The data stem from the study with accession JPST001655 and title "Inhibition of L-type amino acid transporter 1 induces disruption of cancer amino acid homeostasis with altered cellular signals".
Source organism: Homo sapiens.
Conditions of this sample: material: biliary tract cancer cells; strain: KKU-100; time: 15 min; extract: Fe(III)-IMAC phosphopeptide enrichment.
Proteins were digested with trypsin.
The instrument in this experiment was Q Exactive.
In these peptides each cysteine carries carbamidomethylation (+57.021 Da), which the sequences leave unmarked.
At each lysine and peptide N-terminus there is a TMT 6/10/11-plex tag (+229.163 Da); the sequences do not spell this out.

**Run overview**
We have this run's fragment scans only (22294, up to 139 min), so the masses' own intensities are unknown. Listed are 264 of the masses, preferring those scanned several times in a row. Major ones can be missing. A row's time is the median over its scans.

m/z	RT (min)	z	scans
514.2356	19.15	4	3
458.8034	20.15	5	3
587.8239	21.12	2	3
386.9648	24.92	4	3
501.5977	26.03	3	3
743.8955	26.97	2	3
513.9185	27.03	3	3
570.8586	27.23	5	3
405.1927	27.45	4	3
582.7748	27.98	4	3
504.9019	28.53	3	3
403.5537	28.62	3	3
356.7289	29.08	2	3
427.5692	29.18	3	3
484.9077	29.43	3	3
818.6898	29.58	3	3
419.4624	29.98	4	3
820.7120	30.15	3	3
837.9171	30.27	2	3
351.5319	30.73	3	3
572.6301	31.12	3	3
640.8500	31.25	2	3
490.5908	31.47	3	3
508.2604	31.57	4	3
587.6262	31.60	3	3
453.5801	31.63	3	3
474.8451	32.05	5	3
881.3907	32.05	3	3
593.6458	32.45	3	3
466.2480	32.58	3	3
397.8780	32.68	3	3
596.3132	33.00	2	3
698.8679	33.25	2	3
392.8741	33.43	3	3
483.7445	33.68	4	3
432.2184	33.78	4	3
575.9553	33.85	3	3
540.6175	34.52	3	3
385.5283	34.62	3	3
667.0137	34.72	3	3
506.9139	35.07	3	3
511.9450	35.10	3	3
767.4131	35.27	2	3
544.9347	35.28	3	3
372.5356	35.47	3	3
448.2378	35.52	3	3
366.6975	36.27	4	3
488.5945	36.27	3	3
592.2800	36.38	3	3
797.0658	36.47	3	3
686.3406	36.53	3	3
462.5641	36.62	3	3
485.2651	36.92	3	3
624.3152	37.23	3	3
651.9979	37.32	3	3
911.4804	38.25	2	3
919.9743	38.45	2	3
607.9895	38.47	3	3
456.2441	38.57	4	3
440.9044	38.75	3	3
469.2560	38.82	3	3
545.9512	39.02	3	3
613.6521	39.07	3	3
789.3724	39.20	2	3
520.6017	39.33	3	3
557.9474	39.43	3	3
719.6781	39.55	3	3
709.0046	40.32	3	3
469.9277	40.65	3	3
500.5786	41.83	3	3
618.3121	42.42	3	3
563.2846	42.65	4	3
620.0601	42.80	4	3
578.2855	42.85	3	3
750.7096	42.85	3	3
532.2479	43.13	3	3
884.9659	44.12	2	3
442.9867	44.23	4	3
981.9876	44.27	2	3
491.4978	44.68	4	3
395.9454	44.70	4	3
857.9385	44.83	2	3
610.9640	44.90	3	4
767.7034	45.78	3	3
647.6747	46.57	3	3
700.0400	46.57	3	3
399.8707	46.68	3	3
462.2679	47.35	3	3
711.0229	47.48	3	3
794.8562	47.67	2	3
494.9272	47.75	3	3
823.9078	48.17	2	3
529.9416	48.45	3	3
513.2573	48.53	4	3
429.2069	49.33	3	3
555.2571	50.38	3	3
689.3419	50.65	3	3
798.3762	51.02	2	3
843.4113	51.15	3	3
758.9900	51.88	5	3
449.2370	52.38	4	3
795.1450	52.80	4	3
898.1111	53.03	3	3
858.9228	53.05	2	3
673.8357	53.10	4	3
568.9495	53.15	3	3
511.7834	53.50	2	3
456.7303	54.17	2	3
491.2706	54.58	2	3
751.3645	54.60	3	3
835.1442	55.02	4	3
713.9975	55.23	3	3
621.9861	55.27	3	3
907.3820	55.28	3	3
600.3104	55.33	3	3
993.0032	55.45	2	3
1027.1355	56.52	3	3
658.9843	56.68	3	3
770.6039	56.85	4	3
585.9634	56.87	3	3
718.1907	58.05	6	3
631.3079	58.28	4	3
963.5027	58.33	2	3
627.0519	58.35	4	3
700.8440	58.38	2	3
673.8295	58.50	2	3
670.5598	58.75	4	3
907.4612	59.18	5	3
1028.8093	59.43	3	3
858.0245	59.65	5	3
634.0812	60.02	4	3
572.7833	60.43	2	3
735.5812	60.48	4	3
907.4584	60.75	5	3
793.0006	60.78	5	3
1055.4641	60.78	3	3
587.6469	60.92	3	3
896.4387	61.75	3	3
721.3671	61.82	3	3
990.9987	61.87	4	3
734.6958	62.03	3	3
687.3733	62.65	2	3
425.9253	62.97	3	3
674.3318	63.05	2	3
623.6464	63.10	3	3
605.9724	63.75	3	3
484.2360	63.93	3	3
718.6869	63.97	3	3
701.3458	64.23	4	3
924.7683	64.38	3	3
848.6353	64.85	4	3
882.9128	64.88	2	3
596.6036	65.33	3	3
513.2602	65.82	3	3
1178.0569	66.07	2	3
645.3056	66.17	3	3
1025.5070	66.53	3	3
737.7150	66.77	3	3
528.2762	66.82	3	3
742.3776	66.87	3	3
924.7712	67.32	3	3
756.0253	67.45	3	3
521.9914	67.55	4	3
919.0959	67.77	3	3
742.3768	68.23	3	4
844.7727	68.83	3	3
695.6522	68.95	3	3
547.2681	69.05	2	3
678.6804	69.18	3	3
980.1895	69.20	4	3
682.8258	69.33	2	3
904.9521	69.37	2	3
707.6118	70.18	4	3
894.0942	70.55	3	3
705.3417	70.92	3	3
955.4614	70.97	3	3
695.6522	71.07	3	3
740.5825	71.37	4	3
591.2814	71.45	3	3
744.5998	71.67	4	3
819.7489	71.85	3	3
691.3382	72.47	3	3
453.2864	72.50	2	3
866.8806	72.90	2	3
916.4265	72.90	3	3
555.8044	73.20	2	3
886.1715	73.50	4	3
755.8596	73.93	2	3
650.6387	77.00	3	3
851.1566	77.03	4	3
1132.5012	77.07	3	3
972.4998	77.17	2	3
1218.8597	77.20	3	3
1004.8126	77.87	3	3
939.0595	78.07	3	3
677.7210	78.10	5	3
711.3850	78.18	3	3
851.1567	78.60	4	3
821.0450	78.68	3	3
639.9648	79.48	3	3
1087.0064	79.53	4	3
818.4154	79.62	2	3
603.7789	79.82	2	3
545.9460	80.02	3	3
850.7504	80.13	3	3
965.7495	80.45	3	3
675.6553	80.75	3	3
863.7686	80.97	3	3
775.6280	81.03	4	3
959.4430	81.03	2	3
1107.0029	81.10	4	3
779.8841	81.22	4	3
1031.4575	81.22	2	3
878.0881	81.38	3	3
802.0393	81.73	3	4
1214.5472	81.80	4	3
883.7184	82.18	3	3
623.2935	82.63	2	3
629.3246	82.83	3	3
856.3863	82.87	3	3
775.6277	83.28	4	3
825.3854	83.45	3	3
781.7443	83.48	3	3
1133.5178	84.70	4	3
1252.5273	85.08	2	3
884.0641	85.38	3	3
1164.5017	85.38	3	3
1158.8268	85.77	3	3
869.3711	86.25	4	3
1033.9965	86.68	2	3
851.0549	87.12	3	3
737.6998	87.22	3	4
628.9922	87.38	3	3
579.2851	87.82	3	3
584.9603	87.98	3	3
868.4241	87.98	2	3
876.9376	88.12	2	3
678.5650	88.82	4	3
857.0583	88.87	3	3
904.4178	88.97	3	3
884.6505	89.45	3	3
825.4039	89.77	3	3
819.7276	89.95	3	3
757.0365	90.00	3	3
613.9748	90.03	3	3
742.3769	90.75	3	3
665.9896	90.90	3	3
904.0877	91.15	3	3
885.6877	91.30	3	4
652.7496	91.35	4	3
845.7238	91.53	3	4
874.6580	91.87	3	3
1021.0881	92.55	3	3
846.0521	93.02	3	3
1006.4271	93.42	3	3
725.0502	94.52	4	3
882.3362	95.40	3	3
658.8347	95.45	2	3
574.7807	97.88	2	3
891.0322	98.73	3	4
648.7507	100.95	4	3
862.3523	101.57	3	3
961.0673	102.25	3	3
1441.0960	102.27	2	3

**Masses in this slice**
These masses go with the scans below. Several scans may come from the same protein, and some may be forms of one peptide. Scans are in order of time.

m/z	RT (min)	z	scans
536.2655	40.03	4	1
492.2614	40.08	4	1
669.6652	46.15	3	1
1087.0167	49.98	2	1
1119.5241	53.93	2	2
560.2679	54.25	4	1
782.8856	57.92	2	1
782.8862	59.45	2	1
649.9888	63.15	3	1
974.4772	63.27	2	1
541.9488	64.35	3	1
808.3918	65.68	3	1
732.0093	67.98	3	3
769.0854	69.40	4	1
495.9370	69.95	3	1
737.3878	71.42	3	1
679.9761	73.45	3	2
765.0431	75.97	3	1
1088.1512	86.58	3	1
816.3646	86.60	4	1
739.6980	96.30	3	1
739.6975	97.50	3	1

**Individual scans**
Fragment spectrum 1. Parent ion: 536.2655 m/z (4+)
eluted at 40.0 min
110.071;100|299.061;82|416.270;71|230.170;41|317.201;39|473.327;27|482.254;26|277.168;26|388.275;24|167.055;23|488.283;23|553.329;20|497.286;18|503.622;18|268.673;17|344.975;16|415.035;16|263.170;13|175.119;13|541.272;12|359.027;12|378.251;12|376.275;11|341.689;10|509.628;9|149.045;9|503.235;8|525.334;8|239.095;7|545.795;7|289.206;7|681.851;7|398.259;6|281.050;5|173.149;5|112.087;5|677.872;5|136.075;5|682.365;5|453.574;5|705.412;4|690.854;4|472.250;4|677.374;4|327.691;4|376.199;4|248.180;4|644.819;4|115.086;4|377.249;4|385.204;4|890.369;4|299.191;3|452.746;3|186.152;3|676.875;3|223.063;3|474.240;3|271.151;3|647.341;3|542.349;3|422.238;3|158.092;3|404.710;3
Fragment matches:
376.275,y1 +K
473.327,y2 +P
497.286,y6^2
317.201,b1 +S
416.270,b2 +V
553.329,b3 +H
277.168,b3^2
682.365,b4 +E
341.689,b4^2
542.349,y3-H2O
705.412,y4-H2O
488.283,y6-H2O^2
545.795,y7-NH3^2
398.259,b2-H2O
376.199,b5-H3PO4^2
404.710,b6-H3PO4^2
289.206,a1
388.275,a2
525.334,a3
271.151,int NR
110.071,immonium H
112.087,immonium R-NH3
136.075,immonium Y
230.170,tag ion
Top candidate: SVHES[+79.9663]GQNNRYSPK isolated at M+1
How sure: 50%
Alternatives: SVHESGQNNRYS[+79.9663]PK isolated at M+1, probability 20%; something else, probability 30%
The fragments leave the site open.

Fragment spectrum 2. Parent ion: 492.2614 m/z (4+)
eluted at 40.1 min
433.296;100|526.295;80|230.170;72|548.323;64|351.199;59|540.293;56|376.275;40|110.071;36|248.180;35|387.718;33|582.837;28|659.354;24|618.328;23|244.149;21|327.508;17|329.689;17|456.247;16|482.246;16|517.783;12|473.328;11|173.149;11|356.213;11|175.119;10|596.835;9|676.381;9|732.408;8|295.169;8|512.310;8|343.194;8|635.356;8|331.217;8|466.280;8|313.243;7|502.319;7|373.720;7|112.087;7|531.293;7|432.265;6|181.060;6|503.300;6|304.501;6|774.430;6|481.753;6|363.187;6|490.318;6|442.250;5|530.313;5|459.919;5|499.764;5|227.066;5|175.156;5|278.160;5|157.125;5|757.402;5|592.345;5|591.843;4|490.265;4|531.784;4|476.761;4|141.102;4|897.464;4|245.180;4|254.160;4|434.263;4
Fragment matches:
376.275,y1 +K
433.296,y2 +G
548.323,y3 +N[+0.9840]
676.381,y4 +Q
331.217,b1 +T
432.265,b2 +T
503.300,b3 +A
618.328,b4 +D
774.430,b5 +R
387.718,b5^2
456.247,b6^2 +H
304.501,b6^3
530.313,y3-H2O
531.293,y3-NH3
659.354,y4-NH3
757.402,b5-NH3
540.293,b8-H3PO4^2
596.835,b9-H3PO4^2
110.071,immonium H
112.087,immonium R-NH3
230.170,tag ion
Top candidate: TTADRHS[+79.9663]VIQN[+0.9840]GK
How sure: 90%
Alternatives: none found

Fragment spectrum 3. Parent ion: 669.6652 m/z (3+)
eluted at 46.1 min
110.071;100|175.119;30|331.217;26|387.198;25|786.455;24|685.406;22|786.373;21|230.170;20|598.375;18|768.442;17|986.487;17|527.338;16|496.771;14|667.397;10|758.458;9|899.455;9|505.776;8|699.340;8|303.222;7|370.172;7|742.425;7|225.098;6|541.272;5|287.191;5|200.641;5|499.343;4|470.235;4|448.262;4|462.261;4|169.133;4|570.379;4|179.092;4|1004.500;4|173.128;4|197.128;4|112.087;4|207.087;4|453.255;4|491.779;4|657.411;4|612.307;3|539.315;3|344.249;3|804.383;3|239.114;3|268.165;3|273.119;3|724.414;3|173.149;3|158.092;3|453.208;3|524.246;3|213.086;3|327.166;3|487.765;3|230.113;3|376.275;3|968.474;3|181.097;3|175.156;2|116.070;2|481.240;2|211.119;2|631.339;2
Fragment matches:
175.119,y1 +R
387.198,y3 +PD
331.217,b1 +T
527.338,b3 +PV
598.375,b4 +A
685.406,b5 +S
786.455,b6 +T
462.261,b7^2 +H
505.776,b8^2 +S
158.092,y1-NH3
273.119,y2-NH3
370.172,y3-NH3
470.235,y4-H3PO4
541.272,y5-H3PO4
612.307,y6-H3PO4
699.340,y7-H3PO4
786.373,y8-H3PO4
899.455,y9-H3PO4
986.487,y10-H3PO4
667.397,b5-H2O
768.442,b6-H2O
453.255,b7-H2O^2
496.771,b8-H2O^2
303.222,a1
499.343,a3
570.379,a4
657.411,a5
758.458,a6
169.133,int PV-CO
197.128,int PV
207.087,int HS-H2O
211.119,int TH-CO
213.086,int PD
225.098,int HS
230.113,int SAA
239.114,int TH
268.165,int PVA
110.071,immonium H
112.087,immonium R-NH3
230.170,tag ion
Top candidate: TPVASTHSISSAAT[+79.9663]PDR
How sure: 99%
Alternatives: none found

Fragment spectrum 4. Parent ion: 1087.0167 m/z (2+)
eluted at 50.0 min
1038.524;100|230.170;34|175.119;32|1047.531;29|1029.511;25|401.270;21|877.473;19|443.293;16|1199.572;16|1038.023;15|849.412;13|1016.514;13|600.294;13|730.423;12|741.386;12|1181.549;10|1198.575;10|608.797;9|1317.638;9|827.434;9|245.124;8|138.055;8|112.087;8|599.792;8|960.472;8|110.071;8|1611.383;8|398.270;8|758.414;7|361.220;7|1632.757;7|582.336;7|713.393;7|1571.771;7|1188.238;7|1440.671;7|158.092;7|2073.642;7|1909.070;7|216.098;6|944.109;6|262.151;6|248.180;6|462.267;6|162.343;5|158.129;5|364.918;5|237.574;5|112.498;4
Fragment matches:
175.119,y1 +R
262.151,y2 +S
361.220,y3 +V
462.267,y4 +T
877.473,y8
443.293,b2 +GR
758.414,b4 +WE
158.092,y1-NH3
245.124,y2-NH3
1317.638,y12-H3PO4
1632.757,y14-H3PO4
741.386,b4-NH3
827.434,b5-H3PO4
1198.575,b8-H3PO4
599.792,b8-H3PO4^2
730.423,a4
1038.023,p-H3PO4^2
112.087,immonium R-NH3
230.170,tag ion
Top candidate: GRWES[+79.9663]QQDVSQTTVSR
How sure: 98%
Alternatives: none found

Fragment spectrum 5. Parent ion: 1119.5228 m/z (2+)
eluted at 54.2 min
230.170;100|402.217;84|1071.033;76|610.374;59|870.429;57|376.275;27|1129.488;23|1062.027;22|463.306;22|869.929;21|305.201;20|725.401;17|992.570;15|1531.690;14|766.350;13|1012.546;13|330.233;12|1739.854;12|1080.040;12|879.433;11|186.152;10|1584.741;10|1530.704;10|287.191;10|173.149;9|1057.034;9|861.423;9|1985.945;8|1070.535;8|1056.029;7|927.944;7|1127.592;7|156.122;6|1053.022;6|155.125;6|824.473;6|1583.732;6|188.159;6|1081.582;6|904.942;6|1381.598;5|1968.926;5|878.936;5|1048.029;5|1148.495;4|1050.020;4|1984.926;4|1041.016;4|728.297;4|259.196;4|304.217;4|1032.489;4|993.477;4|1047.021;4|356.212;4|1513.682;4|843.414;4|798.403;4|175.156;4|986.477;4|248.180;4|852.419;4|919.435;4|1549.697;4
Fragment matches:
376.275,y1 +K
463.306,y2 +S
610.374,y3 +F
725.401,y4 +D
824.473,y5 +V
1012.546,y7 +ST
287.191,b1 +G
402.217,b2 +N[+0.9840]
869.929,y15-H3PO4^2
1530.704,b14-H3PO4
259.196,a1
1070.535,p-H3PO4^2
230.170,tag ion
Top candidate: GN[+0.9840]GS[+79.9663]GGSRENSTVDFSK
How sure: 90%
Alternatives: none found

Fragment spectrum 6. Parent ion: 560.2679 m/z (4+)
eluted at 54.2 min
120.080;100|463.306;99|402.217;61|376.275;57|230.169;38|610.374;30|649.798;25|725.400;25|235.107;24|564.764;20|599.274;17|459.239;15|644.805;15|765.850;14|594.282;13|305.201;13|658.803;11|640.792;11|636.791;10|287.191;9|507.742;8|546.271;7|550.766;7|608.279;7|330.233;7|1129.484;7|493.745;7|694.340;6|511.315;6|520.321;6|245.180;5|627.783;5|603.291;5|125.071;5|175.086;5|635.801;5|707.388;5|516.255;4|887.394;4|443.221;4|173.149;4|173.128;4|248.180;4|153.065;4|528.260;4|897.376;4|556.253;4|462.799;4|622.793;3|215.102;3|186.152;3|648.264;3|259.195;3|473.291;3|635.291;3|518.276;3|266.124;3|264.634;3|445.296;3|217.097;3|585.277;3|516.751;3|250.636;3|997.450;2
Same neutral mass as scan 5, in a different charge state and at about the same time. A modification may sit on another residue here, which would move the fragments between the two sites. Shared peaks include scan 5's b1, b2, y1, y2, y3 and y4.
Fragment matches:
376.275,y1 +K
463.306,y2 +S
610.374,y3 +F
725.400,y4 +D
287.191,b1 +G
402.217,b2 +N[+0.9840]
459.239,b3 +G
546.271,b4 +S
603.291,b5 +G
516.751,b9^2
445.296,y2-H2O
707.388,y4-H2O
528.260,b4-H2O
585.277,b5-H2O
443.221,b8-H2O^2
507.742,b9-H2O^2
564.764,b10-H2O^2
608.279,b11-H3PO4^2
648.264,b11-H2O^2
658.803,b12-H3PO4^2
765.850,b14-H3PO4^2
259.195,a1
518.276,a4
215.102,int VD
217.097,int FS-H2O
235.107,int FS
120.080,immonium F
230.169,tag ion
Top candidate: GN[+0.9840]GSGGSRENS[+79.9663]TVDFSK
How sure: 90%
Alternatives: none found

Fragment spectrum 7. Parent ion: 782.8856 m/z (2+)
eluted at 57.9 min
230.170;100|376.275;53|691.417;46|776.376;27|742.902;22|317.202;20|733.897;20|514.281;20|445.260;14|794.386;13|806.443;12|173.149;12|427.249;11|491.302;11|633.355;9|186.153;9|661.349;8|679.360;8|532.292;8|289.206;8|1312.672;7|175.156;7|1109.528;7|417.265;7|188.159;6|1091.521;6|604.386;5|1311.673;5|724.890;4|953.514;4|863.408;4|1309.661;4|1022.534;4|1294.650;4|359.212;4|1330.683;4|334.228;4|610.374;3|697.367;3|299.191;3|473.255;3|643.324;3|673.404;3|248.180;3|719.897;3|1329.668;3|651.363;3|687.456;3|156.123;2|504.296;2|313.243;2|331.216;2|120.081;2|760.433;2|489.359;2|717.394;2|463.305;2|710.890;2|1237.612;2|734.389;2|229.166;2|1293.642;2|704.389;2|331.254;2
Compared with scan 5, this peptide measures about 673.27 Da lighter. Shared peaks include that scan's y1, y2 and y3.
Fragment matches:
376.275,y1 +K
463.305,y2 +S
610.374,y3 +F
359.212,b1 +E
473.255,b2 +N
643.324,b4-H3PO4
1091.521,b8-H3PO4
331.216,a1
445.260,a2
733.897,p-H3PO4^2
120.081,immonium F
230.170,tag ion
Top candidate: ENS[+79.9663]TVDFSK
How sure: 60%
Alternatives: ENST[+79.9663]VDFSK, probability 40%
The fragments leave the site open.

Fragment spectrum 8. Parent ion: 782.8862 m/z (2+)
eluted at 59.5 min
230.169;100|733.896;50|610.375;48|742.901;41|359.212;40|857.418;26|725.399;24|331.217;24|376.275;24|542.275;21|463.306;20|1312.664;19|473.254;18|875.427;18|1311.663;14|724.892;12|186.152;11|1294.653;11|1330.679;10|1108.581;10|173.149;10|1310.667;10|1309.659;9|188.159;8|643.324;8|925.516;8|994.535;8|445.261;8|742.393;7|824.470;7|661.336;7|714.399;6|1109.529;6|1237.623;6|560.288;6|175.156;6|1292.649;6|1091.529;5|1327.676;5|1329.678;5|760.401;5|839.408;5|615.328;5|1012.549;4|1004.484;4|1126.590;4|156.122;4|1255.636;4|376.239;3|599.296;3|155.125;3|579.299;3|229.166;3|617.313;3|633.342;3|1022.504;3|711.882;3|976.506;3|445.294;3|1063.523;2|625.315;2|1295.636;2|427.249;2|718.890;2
Relative to scan 5, this peptide measures about 673.27 Da lighter. Shared peaks include scan 5's y1, y2, y3, y4 and y5.
Fragment matches:
376.275,y1 +K
463.306,y2 +S
610.375,y3 +F
725.399,y4 +D
824.470,y5 +V
925.516,y6 +T
359.212,b1 +E
473.254,b2 +N
445.294,y2-H2O
994.535,y7-H3PO4
1108.581,y8-H3PO4
542.275,b3-H3PO4
643.324,b4-H3PO4
742.393,b5-H3PO4
857.418,b6-H3PO4
1004.484,b7-H3PO4
331.217,a1
445.261,a2
733.896,p-H3PO4^2
230.169,tag ion
Top candidate: ENS[+79.9663]TVDFSK
How sure: 60%
Alternatives: ENST[+79.9663]VDFSK, probability 40%
The fragments leave the site open.

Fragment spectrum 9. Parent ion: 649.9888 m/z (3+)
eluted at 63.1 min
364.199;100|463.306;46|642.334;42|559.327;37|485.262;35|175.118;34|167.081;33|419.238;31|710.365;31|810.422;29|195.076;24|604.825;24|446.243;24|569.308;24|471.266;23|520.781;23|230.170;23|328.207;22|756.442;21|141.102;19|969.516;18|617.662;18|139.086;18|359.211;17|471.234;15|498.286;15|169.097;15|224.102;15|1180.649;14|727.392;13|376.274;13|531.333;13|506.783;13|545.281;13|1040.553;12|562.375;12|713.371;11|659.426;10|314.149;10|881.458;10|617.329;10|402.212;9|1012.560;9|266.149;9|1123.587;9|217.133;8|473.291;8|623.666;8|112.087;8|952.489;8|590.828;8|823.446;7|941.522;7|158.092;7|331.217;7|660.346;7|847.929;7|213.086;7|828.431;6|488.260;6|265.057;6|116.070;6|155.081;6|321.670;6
Fragment matches:
175.118,y1 +R
419.238,y3 +PF
359.211,b1 +E
727.392,b4 +RPD
364.199,b4^2
969.516,b6 +LE
485.262,b6^2
1040.553,b7 +A
520.781,b7^2
569.308,b8^2 +P
604.825,b9^2 +A
158.092,y1-NH3
402.212,y3-NH3
488.260,y4-H3PO4
545.281,y5-H3PO4
642.334,y6-H3PO4
321.670,y6-H3PO4^2
713.371,y7-H3PO4
810.422,y8-H3PO4
881.458,y9-H3PO4
1123.587,y11-H3PO4
498.286,b2-NH3
710.365,b4-NH3
823.446,b5-NH3
952.489,b6-NH3
331.217,a1
941.522,a6
1012.560,a7
617.329,p-H3PO4^3
141.102,int AP-CO
155.081,int PG
169.097,int AP
213.086,int PD
265.057,int S[+79.9663]P
266.149,int PAP
112.087,immonium R-NH3
230.170,tag ion
617.662,p-H3PO4^3 13C
Top candidate: ERPDLEAPAPGS[+79.9663]PFR
How sure: 99%
Alternatives: none found

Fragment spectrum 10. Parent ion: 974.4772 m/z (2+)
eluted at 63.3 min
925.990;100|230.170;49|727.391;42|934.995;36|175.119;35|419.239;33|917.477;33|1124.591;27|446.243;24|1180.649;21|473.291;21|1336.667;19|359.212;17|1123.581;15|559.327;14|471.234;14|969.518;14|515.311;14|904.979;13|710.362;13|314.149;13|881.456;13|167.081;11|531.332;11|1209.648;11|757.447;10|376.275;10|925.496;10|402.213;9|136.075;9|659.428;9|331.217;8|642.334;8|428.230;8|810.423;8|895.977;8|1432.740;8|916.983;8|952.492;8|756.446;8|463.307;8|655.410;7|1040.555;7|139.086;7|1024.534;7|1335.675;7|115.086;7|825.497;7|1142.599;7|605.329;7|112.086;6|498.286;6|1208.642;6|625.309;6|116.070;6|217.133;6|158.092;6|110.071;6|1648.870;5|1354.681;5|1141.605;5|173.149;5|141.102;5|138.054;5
The same neutral mass as scan 9, in a different charge state and at about the same time. Recurring here: scan 9's b1, b4, b6, b7, y1 and y3.
Fragment matches:
175.119,y1 +R
419.239,y3 +PF
359.212,b1 +E
515.311,b2 +R
727.391,b4 +PD
969.518,b6 +LE
1040.555,b7 +A
1208.642,b9 +PA
158.092,y1-NH3
402.213,y3-NH3
642.334,y6-H3PO4
810.423,y8-H3PO4
881.456,y9-H3PO4
1123.581,y11-H3PO4
1335.675,y13-H3PO4
498.286,b2-NH3
710.362,b4-NH3
952.492,b6-NH3
331.217,a1
1180.649,a9
925.496,p-H3PO4^2
112.086,immonium R-NH3
230.170,tag ion
Top candidate: ERPDLEAPAPGS[+79.9663]PFR
How sure: 99%
Alternatives: none found

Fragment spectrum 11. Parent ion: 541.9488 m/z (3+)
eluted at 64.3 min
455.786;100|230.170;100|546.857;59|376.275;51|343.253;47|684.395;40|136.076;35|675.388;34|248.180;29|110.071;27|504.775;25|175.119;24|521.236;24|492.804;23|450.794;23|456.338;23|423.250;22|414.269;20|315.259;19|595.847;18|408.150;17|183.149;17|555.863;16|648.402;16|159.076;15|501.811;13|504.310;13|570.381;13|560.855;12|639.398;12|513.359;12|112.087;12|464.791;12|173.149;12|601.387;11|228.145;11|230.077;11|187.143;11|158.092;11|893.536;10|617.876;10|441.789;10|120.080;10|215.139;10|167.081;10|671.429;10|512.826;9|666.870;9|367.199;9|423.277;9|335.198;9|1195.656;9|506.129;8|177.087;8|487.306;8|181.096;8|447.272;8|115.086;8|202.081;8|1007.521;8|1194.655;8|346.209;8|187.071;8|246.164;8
Fragment matches:
177.087,y2 +AS
343.253,b1 +L
456.338,b2 +L
513.359,b3 +G
570.381,b4 +G
671.429,b5 +T
414.269,b6^2 +R
504.775,b7^2 +T[+79.9663]
666.870,b10^2 +PIN
159.076,y2-H2O
455.786,b7-H3PO4^2
504.310,b8-H3PO4^2
560.855,b9-H3PO4^2
617.876,b10-H3PO4^2
675.388,b11-H3PO4^2
315.259,a1
112.087,immonium R-NH3
230.170,tag ion
Top candidate: LLGGTRT[+79.9663]PINDAS
How sure: 99%
Alternatives: none found

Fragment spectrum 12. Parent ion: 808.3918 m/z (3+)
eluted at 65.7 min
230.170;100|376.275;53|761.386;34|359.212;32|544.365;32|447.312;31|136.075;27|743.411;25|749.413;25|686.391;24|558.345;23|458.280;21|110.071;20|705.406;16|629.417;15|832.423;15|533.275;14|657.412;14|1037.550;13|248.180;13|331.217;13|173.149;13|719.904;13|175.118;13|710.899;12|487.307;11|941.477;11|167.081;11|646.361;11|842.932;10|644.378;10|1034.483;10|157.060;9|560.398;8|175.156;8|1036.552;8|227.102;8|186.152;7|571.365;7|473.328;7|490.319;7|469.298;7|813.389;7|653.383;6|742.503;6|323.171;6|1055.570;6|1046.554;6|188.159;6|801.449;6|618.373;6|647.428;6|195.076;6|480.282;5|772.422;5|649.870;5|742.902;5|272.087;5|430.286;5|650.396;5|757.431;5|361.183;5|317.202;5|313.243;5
Fragment matches:
376.275,y1 +K
447.312,y2 +A
560.398,y3 +L
317.202,b1 +S
533.275,b3 +SE
646.361,b4 +L
761.386,b5 +D
832.423,b6 +A
1034.483,b8 +SD
430.286,y2-NH3
629.417,y4-H3PO4
742.503,y5-H3PO4
230.170,tag ion
Top candidate: SSELDASDSSSSSNLS[+79.9663]LAK
How sure: 40%
Alternatives: SSELDASDS[+79.9663]SSSSNLSLAK, probability 15%; SSELDASDSSSSS[+79.9663]NLSLAK, probability 10%; SSELDASDSS[+79.9663]SSSNLSLAK, probability 10%; something else, probability 25%
The fragments leave the site open.

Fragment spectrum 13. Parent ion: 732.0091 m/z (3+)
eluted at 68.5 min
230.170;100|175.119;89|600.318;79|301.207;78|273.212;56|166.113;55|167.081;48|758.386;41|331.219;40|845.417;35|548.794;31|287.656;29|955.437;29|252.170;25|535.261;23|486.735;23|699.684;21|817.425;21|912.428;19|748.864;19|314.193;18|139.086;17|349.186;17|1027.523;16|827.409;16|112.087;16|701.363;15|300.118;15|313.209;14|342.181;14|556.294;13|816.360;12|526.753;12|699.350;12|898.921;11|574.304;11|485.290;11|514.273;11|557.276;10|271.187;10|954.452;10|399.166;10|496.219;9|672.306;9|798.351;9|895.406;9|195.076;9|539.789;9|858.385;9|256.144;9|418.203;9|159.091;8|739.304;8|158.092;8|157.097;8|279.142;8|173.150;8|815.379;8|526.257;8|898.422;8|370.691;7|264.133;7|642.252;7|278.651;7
Fragment matches:
175.119,y1 +R
331.219,y2 +R
166.113,y2^2
574.304,y4 +QD
287.656,y4^2
486.735,y7^2 +PWD
535.261,y8^2 +P
301.207,b1 +A
485.290,b3 +PS
600.318,b4 +D
701.363,b5 +T
758.386,b6 +G
845.417,b7 +S
158.092,y1-NH3
313.209,y2-H2O
314.193,y2-NH3
556.294,y4-H2O
557.276,y4-NH3
278.651,y4-H2O^2
279.142,y4-NH3^2
672.306,y5-NH3
858.385,y6-NH3
954.452,y7-H2O
955.437,y7-NH3
526.257,y8-H2O^2
526.753,y8-NH3^2
748.864,y13-H3PO4^2
898.422,y16-H3PO4^2
827.409,b7-H2O
1027.523,b9-H3PO4
273.212,a1
817.425,a7
699.350,p-H3PO4^3
300.118,int PSD
399.166,int PWD
496.219,int PPWD
642.252,int PWDQD
739.304,int PPWDQD
798.351,int PWDQDR
112.087,immonium R-NH3
159.091,immonium W
230.170,tag ion
699.684,p-H3PO4^3 13C
898.921,y16-H3PO4^2 13C
Top candidate: APSDTGSLS[+79.9663]PPWDQDRR
How sure: 98%
Alternatives: none found

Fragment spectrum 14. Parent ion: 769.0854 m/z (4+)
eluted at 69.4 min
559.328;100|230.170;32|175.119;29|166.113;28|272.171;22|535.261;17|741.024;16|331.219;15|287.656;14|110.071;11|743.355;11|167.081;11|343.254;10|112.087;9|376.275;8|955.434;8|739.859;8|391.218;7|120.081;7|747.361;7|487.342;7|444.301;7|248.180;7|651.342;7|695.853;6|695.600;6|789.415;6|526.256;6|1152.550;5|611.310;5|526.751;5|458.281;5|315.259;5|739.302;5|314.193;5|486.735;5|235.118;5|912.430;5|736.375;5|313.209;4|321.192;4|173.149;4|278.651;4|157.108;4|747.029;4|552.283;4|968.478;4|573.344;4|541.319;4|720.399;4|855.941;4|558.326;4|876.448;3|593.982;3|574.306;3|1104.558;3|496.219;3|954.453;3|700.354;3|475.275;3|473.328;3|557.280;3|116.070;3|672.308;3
Fragment matches:
175.119,y1 +R
331.219,y2 +R
166.113,y2^2
574.306,y4 +QD
287.656,y4^2
486.735,y7^2 +PWD
535.261,y8^2 +P
343.254,b1 +L
444.301,b2 +T
559.328,b3 +D
475.275,b6^2 +PHR
157.108,y1-H2O
313.209,y2-H2O
314.193,y2-NH3
557.280,y4-NH3
278.651,y4-H2O^2
672.308,y5-NH3
954.453,y7-H2O
955.434,y7-NH3
526.256,y8-H2O^2
526.751,y8-NH3^2
541.319,b3-H2O
651.342,b10-H3PO4^2
315.259,a1
235.118,int PH
391.218,int PHR
496.219,int PPWD
739.302,int PPWDQD
110.071,immonium H
112.087,immonium R-NH3
230.170,tag ion
Top candidate: LTDPHRAPS[+79.9663]DTGS[+79.9663]LS[+79.9663]PPWDQDRR
How sure: 45%
Alternatives: LTDPHRAPS[+79.9663]DT[+79.9663]GSLS[+79.9663]PPWDQDRR, probability 30%; LTDPHRAPS[+79.9663]DT[+79.9663]GS[+79.9663]LSPPWDQDRR, probability 5%; something else, probability 20%
The fragments leave the site open.

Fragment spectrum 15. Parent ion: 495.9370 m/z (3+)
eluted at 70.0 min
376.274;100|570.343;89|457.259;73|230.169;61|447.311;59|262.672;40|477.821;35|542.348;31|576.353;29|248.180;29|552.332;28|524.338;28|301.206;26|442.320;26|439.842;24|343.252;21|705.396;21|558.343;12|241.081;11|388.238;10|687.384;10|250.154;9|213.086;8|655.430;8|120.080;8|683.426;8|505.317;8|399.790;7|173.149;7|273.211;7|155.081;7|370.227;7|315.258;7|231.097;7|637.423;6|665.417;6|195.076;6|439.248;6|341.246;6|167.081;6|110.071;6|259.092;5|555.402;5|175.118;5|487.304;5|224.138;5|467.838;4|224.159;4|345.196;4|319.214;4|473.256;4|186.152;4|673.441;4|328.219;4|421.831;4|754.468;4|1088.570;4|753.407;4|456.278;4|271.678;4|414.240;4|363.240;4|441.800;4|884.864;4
Fragment matches:
376.274,y1 +K
447.311,y2 +A
224.159,y2^2
576.353,y3 +E
705.396,y4 +E
301.206,b1 +A
388.238,b2 +S
558.343,y3-H2O
687.384,y4-H2O
370.227,b2-H2O
457.259,b3-H3PO4
570.343,b4-H3PO4
683.426,b5-H3PO4
273.211,a1
231.097,int EE-CO
241.081,int EE-H2O
259.092,int EE
230.169,tag ion
Top candidate: ASS[+79.9663]LIEEAK
How sure: 98%
Alternatives: none found

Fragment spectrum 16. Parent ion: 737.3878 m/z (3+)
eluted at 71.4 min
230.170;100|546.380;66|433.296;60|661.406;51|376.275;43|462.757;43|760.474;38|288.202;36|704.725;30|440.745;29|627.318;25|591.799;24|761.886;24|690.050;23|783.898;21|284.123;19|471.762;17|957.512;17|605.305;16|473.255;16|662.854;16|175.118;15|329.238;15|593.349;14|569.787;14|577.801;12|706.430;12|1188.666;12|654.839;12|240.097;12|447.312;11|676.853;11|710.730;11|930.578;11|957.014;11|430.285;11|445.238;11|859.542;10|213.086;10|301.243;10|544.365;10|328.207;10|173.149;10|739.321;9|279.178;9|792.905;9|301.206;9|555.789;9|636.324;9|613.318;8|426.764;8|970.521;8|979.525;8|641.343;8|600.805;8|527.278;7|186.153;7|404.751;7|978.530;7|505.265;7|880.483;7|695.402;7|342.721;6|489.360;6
Fragment matches:
376.275,y1 +K
433.296,y2 +G
546.380,y3 +L
661.406,y4 +D
760.474,y5 +V
859.542,y6 +V
930.578,y7 +A
1188.666,y9 +EE
329.238,b1 +V
430.285,b2 +T
328.207,b4-H3PO4^2
462.757,b7-H3PO4^2
527.278,b8-H3PO4^2
591.799,b9-H3PO4^2
627.318,b10-H3PO4^2
676.853,b11-H3PO4^2
783.898,b13-H3PO4^2
301.243,a1
704.725,p-H3PO4^3
213.086,int PD
230.170,tag ion
Top candidate: VTS[+79.9663]RGPDEEAVVDLGK
How sure: 95%
Alternatives: none found

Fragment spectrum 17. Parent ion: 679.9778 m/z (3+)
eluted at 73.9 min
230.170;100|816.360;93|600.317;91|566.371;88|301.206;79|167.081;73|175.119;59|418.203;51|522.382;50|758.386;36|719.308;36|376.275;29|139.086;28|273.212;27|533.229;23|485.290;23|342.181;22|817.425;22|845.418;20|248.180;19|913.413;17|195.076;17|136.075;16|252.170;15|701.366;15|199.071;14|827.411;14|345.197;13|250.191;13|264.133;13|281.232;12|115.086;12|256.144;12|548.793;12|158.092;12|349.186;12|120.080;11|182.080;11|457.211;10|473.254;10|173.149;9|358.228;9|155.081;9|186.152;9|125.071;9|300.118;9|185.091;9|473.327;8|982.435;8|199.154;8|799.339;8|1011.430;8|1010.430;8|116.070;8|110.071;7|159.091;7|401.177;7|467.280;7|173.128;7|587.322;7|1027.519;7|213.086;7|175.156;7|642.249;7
Compared with scan 13, this peptide measures about 156.09 Da lighter. The peaks in common include scan 13's b1, b3, b4, b5, b6, b7 and y1. Moved by the same mass, divided by the ion's charge: that scan's y4 to 418.203 (y3 here), y8^2 to 457.211 (y7^2 here).
Fragment matches:
175.119,y1 +R
418.203,y3 +QD
533.229,y4 +D
719.308,y5 +W
816.360,y6 +P
913.413,y7 +P
457.211,y7^2
301.206,b1 +A
485.290,b3 +PS
600.317,b4 +D
701.366,b5 +T
758.386,b6 +G
845.418,b7 +S
158.092,y1-NH3
401.177,y3-NH3
799.339,y6-NH3
982.435,y8-H3PO4
467.280,b3-H2O
827.411,b7-H2O
1027.519,b9-H3PO4
273.212,a1
817.425,a7
167.081,int PS-H2O
185.091,int PS
300.118,int PSD
642.249,int PWDQD
159.091,immonium W
230.170,tag ion
Top candidate: APSDTGSLS[+79.9663]PPWDQDR
How sure: 99%
Alternatives: none found

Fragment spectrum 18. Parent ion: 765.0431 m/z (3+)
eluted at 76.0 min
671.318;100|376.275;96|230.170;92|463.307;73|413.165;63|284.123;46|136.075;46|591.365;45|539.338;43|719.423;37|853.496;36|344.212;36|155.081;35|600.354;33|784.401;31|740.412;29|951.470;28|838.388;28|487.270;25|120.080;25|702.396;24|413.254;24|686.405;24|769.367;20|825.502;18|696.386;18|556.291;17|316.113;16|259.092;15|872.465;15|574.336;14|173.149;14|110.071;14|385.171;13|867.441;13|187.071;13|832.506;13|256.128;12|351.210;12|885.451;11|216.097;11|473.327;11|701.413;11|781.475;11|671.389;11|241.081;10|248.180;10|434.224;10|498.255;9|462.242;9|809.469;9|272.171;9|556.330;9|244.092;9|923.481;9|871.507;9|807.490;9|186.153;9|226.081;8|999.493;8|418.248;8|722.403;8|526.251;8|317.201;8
Fragment matches:
376.275,y1 +K
463.307,y2 +S
591.365,y3 +Q
719.423,y4 +Q
832.506,y5 +I
317.201,b1 +S
418.248,b2 +T
769.367,b5 +S[+79.9663]LA
574.336,y3-NH3
701.413,y4-H2O
702.396,y4-NH3
351.210,y4-H2O^2
487.270,b3-H3PO4
600.354,b4-H3PO4
671.389,b5-H3PO4
838.388,b6-H3PO4
951.470,b7-H3PO4
284.123,int PGE
316.113,int GEE
413.165,int PGEE
526.251,int PGEEI
230.170,tag ion
Top candidate: STS[+79.9663]LAS[+79.9663]IPGEEIQQSK
How sure: 98%
Alternatives: none found

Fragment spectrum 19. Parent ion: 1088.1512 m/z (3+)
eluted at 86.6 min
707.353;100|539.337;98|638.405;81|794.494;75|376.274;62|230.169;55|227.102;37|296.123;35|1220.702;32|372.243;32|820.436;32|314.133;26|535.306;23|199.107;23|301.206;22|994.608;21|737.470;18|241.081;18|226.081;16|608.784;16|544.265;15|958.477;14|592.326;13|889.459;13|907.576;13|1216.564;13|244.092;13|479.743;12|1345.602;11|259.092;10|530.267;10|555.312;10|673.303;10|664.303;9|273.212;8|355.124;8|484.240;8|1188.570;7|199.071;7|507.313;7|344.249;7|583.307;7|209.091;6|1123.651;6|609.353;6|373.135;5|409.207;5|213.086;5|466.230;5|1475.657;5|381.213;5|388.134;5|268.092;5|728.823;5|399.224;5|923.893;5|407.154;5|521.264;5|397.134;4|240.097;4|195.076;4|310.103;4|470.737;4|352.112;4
Fragment matches:
376.274,y1 +K
539.337,y2 +Y
638.405,y3 +V
737.470,y4 +V
794.494,y5 +G
907.576,y6 +L
994.608,y7 +S
1123.651,y8 +E
1220.702,y9 +P
301.206,b1 +A
372.243,b2 +A
535.306,b3 +Y
592.326,b4 +G
707.353,b5 +D
820.436,b6 +L
889.459,b7-H3PO4
273.212,a1
344.249,a2
507.313,a3
199.107,int EP-CO
209.091,int EP-H2O
226.081,int EN-H2O
227.102,int EP
241.081,int EE-H2O
244.092,int EN
259.092,int EE
296.123,int PES-H2O
314.133,int PES
355.124,int EEN-H2O
373.135,int EEN
388.134,int EEE
407.154,int AYGD
484.240,int PESLG
583.307,int PESLGV
230.169,tag ion
Top candidate: AAYGDLS[+79.9663]S[+79.9663]EEEEENEPESLGVVYK
How sure: 99%
Alternatives: none found

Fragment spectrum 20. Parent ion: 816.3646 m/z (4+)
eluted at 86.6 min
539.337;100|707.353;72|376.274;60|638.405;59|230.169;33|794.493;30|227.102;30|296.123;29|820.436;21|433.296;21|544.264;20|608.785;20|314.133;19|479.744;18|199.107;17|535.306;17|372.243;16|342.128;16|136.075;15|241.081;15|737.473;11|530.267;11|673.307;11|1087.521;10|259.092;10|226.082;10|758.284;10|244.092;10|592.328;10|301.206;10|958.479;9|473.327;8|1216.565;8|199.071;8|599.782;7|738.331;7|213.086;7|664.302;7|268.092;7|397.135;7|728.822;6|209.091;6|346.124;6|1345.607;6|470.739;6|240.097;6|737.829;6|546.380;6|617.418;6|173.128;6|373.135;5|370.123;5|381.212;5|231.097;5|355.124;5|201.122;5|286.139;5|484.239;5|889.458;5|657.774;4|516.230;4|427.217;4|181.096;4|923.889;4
Same neutral mass as scan 19, at another charge and at about the same time. Recurring here: scan 19's b4, b5, b6, y1, y2, y3, y4 and y5.
Fragment matches:
376.274,y1 +K
539.337,y2 +Y
638.405,y3 +V
737.473,y4 +V
794.493,y5 +G
301.206,b1 +A
372.243,b2 +A
535.306,b3 +Y
592.328,b4 +G
707.353,b5 +D
820.436,b6 +L
889.458,b7-H3PO4
173.128,int SL-CO
199.107,int EP-CO
201.122,int SL
209.091,int EP-H2O
226.082,int EN-H2O
227.102,int EP
231.097,int EE-CO
241.081,int EE-H2O
244.092,int EN
259.092,int EE
286.139,int GDL
296.123,int PES-H2O
314.133,int PES
355.124,int EEN-H2O
373.135,int EEN
427.217,int PESL
484.239,int PESLG
136.075,immonium Y
230.169,tag ion
Top candidate: AAYGDLS[+79.9663]S[+79.9663]EEEEENEPESLGVVYK
How sure: 90%
Alternatives: none found

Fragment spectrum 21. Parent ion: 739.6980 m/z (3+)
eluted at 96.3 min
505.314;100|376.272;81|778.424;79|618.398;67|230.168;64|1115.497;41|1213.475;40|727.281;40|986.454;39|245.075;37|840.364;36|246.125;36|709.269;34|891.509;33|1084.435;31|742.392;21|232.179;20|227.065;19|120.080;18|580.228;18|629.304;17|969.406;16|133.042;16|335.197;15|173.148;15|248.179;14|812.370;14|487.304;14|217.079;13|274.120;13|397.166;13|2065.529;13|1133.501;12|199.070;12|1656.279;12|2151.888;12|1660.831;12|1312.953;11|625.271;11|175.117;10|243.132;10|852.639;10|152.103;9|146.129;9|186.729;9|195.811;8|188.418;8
Fragment matches:
376.272,y1 +K
505.314,y2 +E
618.398,y3 +L
778.424,y4 +C
891.509,y5 +L
397.166,b1 +S[+79.9663]
727.281,b4 +NSE
840.364,b5 +L
969.406,b6 +E
1084.435,b7 +D
1213.475,b8 +E
487.304,y2-H2O
580.228,b3-H2O
629.304,b4-H3PO4
709.269,b4-H2O
742.392,b5-H3PO4
986.454,b7-H3PO4
1115.497,b8-H3PO4
812.370,a5
199.070,int SE-H2O
217.079,int SE
227.065,int ED-H2O
243.132,int EL
245.075,int ED
246.125,int LC-CO
274.120,int LC
133.042,immonium C(cam)
230.168,tag ion
Top candidate: S[+79.9663]NSELEDEILCLEK
How sure: 98%
Alternatives: none found

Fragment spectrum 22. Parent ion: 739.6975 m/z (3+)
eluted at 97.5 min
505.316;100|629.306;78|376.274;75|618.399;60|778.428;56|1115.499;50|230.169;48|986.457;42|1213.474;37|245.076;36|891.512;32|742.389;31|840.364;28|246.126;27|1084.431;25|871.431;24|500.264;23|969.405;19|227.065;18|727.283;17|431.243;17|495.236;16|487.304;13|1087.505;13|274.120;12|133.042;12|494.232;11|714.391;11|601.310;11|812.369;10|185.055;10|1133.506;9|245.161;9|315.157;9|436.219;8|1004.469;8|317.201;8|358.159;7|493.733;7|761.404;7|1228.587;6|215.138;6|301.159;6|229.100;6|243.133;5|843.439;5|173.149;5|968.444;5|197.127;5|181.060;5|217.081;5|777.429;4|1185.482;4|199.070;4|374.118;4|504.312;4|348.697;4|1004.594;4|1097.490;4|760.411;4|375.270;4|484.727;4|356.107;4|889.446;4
Same precursor as scan 21. A modification may sit on another residue here, which would move the fragments between the two sites. The peaks in common include that scan's b6, b7, b8, y1, y2, y3, y4 and y5.
Fragment matches:
376.274,y1 +K
505.316,y2 +E
618.399,y3 +L
778.428,y4 +C
891.512,y5 +L
1004.594,y6 +I
317.201,b1 +S
431.243,b2 +N
727.283,b4 +S[+79.9663]E
840.364,b5 +L
969.405,b6 +E
1084.431,b7 +D
1213.474,b8 +E
487.304,y2-H2O
760.411,y4-H2O
761.404,y4-NH3
500.264,b3-H3PO4
629.306,b4-H3PO4
742.389,b5-H3PO4
871.431,b6-H3PO4
986.457,b7-H3PO4
1115.499,b8-H3PO4
1228.587,b9-H3PO4
812.369,a5
1185.482,a8
215.138,int EL-CO
217.081,int ED-CO
227.065,int ED-H2O
243.133,int EL
245.076,int ED
246.126,int LC-CO
274.120,int LC
356.107,int EDE-H2O
358.159,int LED
374.118,int EDE
133.042,immonium C(cam)
230.169,tag ion
Top candidate: SNS[+79.9663]ELEDEILCLEK
How sure: 99%
Alternatives: none found

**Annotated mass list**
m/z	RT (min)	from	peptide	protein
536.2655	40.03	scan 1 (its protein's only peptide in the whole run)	SVHES[+79.9663]GQNNRYSPK isolated at M+1 (uncertain)	PPP1R9A, if the peptide is right (rests on one peptide)
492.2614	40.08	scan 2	TTADRHS[+79.9663]VIQN[+0.9840]GK	MARK3
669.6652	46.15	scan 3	TPVASTHSISSAAT[+79.9663]PDR	MARK3
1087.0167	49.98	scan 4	GRWES[+79.9663]QQDVSQTTVSR	KIF13B
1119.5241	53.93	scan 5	GN[+0.9840]GS[+79.9663]GGSRENSTVDFSK	SLC4A7
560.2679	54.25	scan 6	GN[+0.9840]GSGGSRENS[+79.9663]TVDFSK	SLC4A7
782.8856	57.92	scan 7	ENS[+79.9663]TVDFSK (site uncertain)	SLC4A7 (or a close relative)
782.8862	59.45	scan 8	ENS[+79.9663]TVDFSK (site uncertain)	SLC4A7 (or a close relative)
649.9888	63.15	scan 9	ERPDLEAPAPGS[+79.9663]PFR	KIF13B
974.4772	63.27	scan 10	ERPDLEAPAPGS[+79.9663]PFR	KIF13B
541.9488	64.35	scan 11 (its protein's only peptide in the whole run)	LLGGTRT[+79.9663]PINDAS	SLC35F6 (rests on one peptide)
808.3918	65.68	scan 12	SSELDASDSSSSSNLS[+79.9663]LAK (only a guess)	MARK3, if the peptide is right
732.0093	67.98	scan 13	APSDTGSLS[+79.9663]PPWDQDRR	MIA2
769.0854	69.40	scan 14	LTDPHRAPS[+79.9663]DTGS[+79.9663]LS[+79.9663]PPWDQDRR (site uncertain)	MIA2
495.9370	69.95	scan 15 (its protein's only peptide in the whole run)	ASS[+79.9663]LIEEAK	TLN1 (rests on one peptide)
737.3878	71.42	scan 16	VTS[+79.9663]RGPDEEAVVDLGK	a variant or close relative of SLC4A7
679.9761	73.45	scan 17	APSDTGSLS[+79.9663]PPWDQDR	MIA2
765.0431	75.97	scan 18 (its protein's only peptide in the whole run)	STS[+79.9663]LAS[+79.9663]IPGEEIQQSK	PPP1R9A (rests on one peptide)
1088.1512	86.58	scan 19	AAYGDLS[+79.9663]S[+79.9663]EEEEENEPESLGVVYK	RNF113A
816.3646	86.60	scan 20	AAYGDLS[+79.9663]S[+79.9663]EEEEENEPESLGVVYK	RNF113A
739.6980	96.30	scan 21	S[+79.9663]NSELEDEILCLEK	MIA2 (or a close relative)
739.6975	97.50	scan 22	SNS[+79.9663]ELEDEILCLEK	MIA2 (or a close relative)

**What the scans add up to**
- Scans 2 and 3: 2 peptides of MAP/microtubule affinity-regulating kinase 3 (MARK3, P27448). These scans cover residues 514-526 and 536-552 of its 753 residues. Scan 12 may belong here too.
- Scans 4, 9 and 10: 2 peptides of Kinesin-like protein KIF13B (KIF13B, Q9NQT8). These scans cover residues 1406-1421 and 1633-1647 of its 1826 residues.
- Scans 5, 6, 7, 8 and 16: 3 peptides of Sodium bicarbonate cotransporter 3 (SLC4A7, Q9Y6M7) or of its close relatives.
- Scans 13, 14, 17, 21 and 22: 4 peptides of Melanoma inhibitory activity protein 2 (MIA2, Q96PC5). These scans cover residues 745-758 and 1190-1212 of its 1412 residues. 1 of the peptides could also come from a close relative.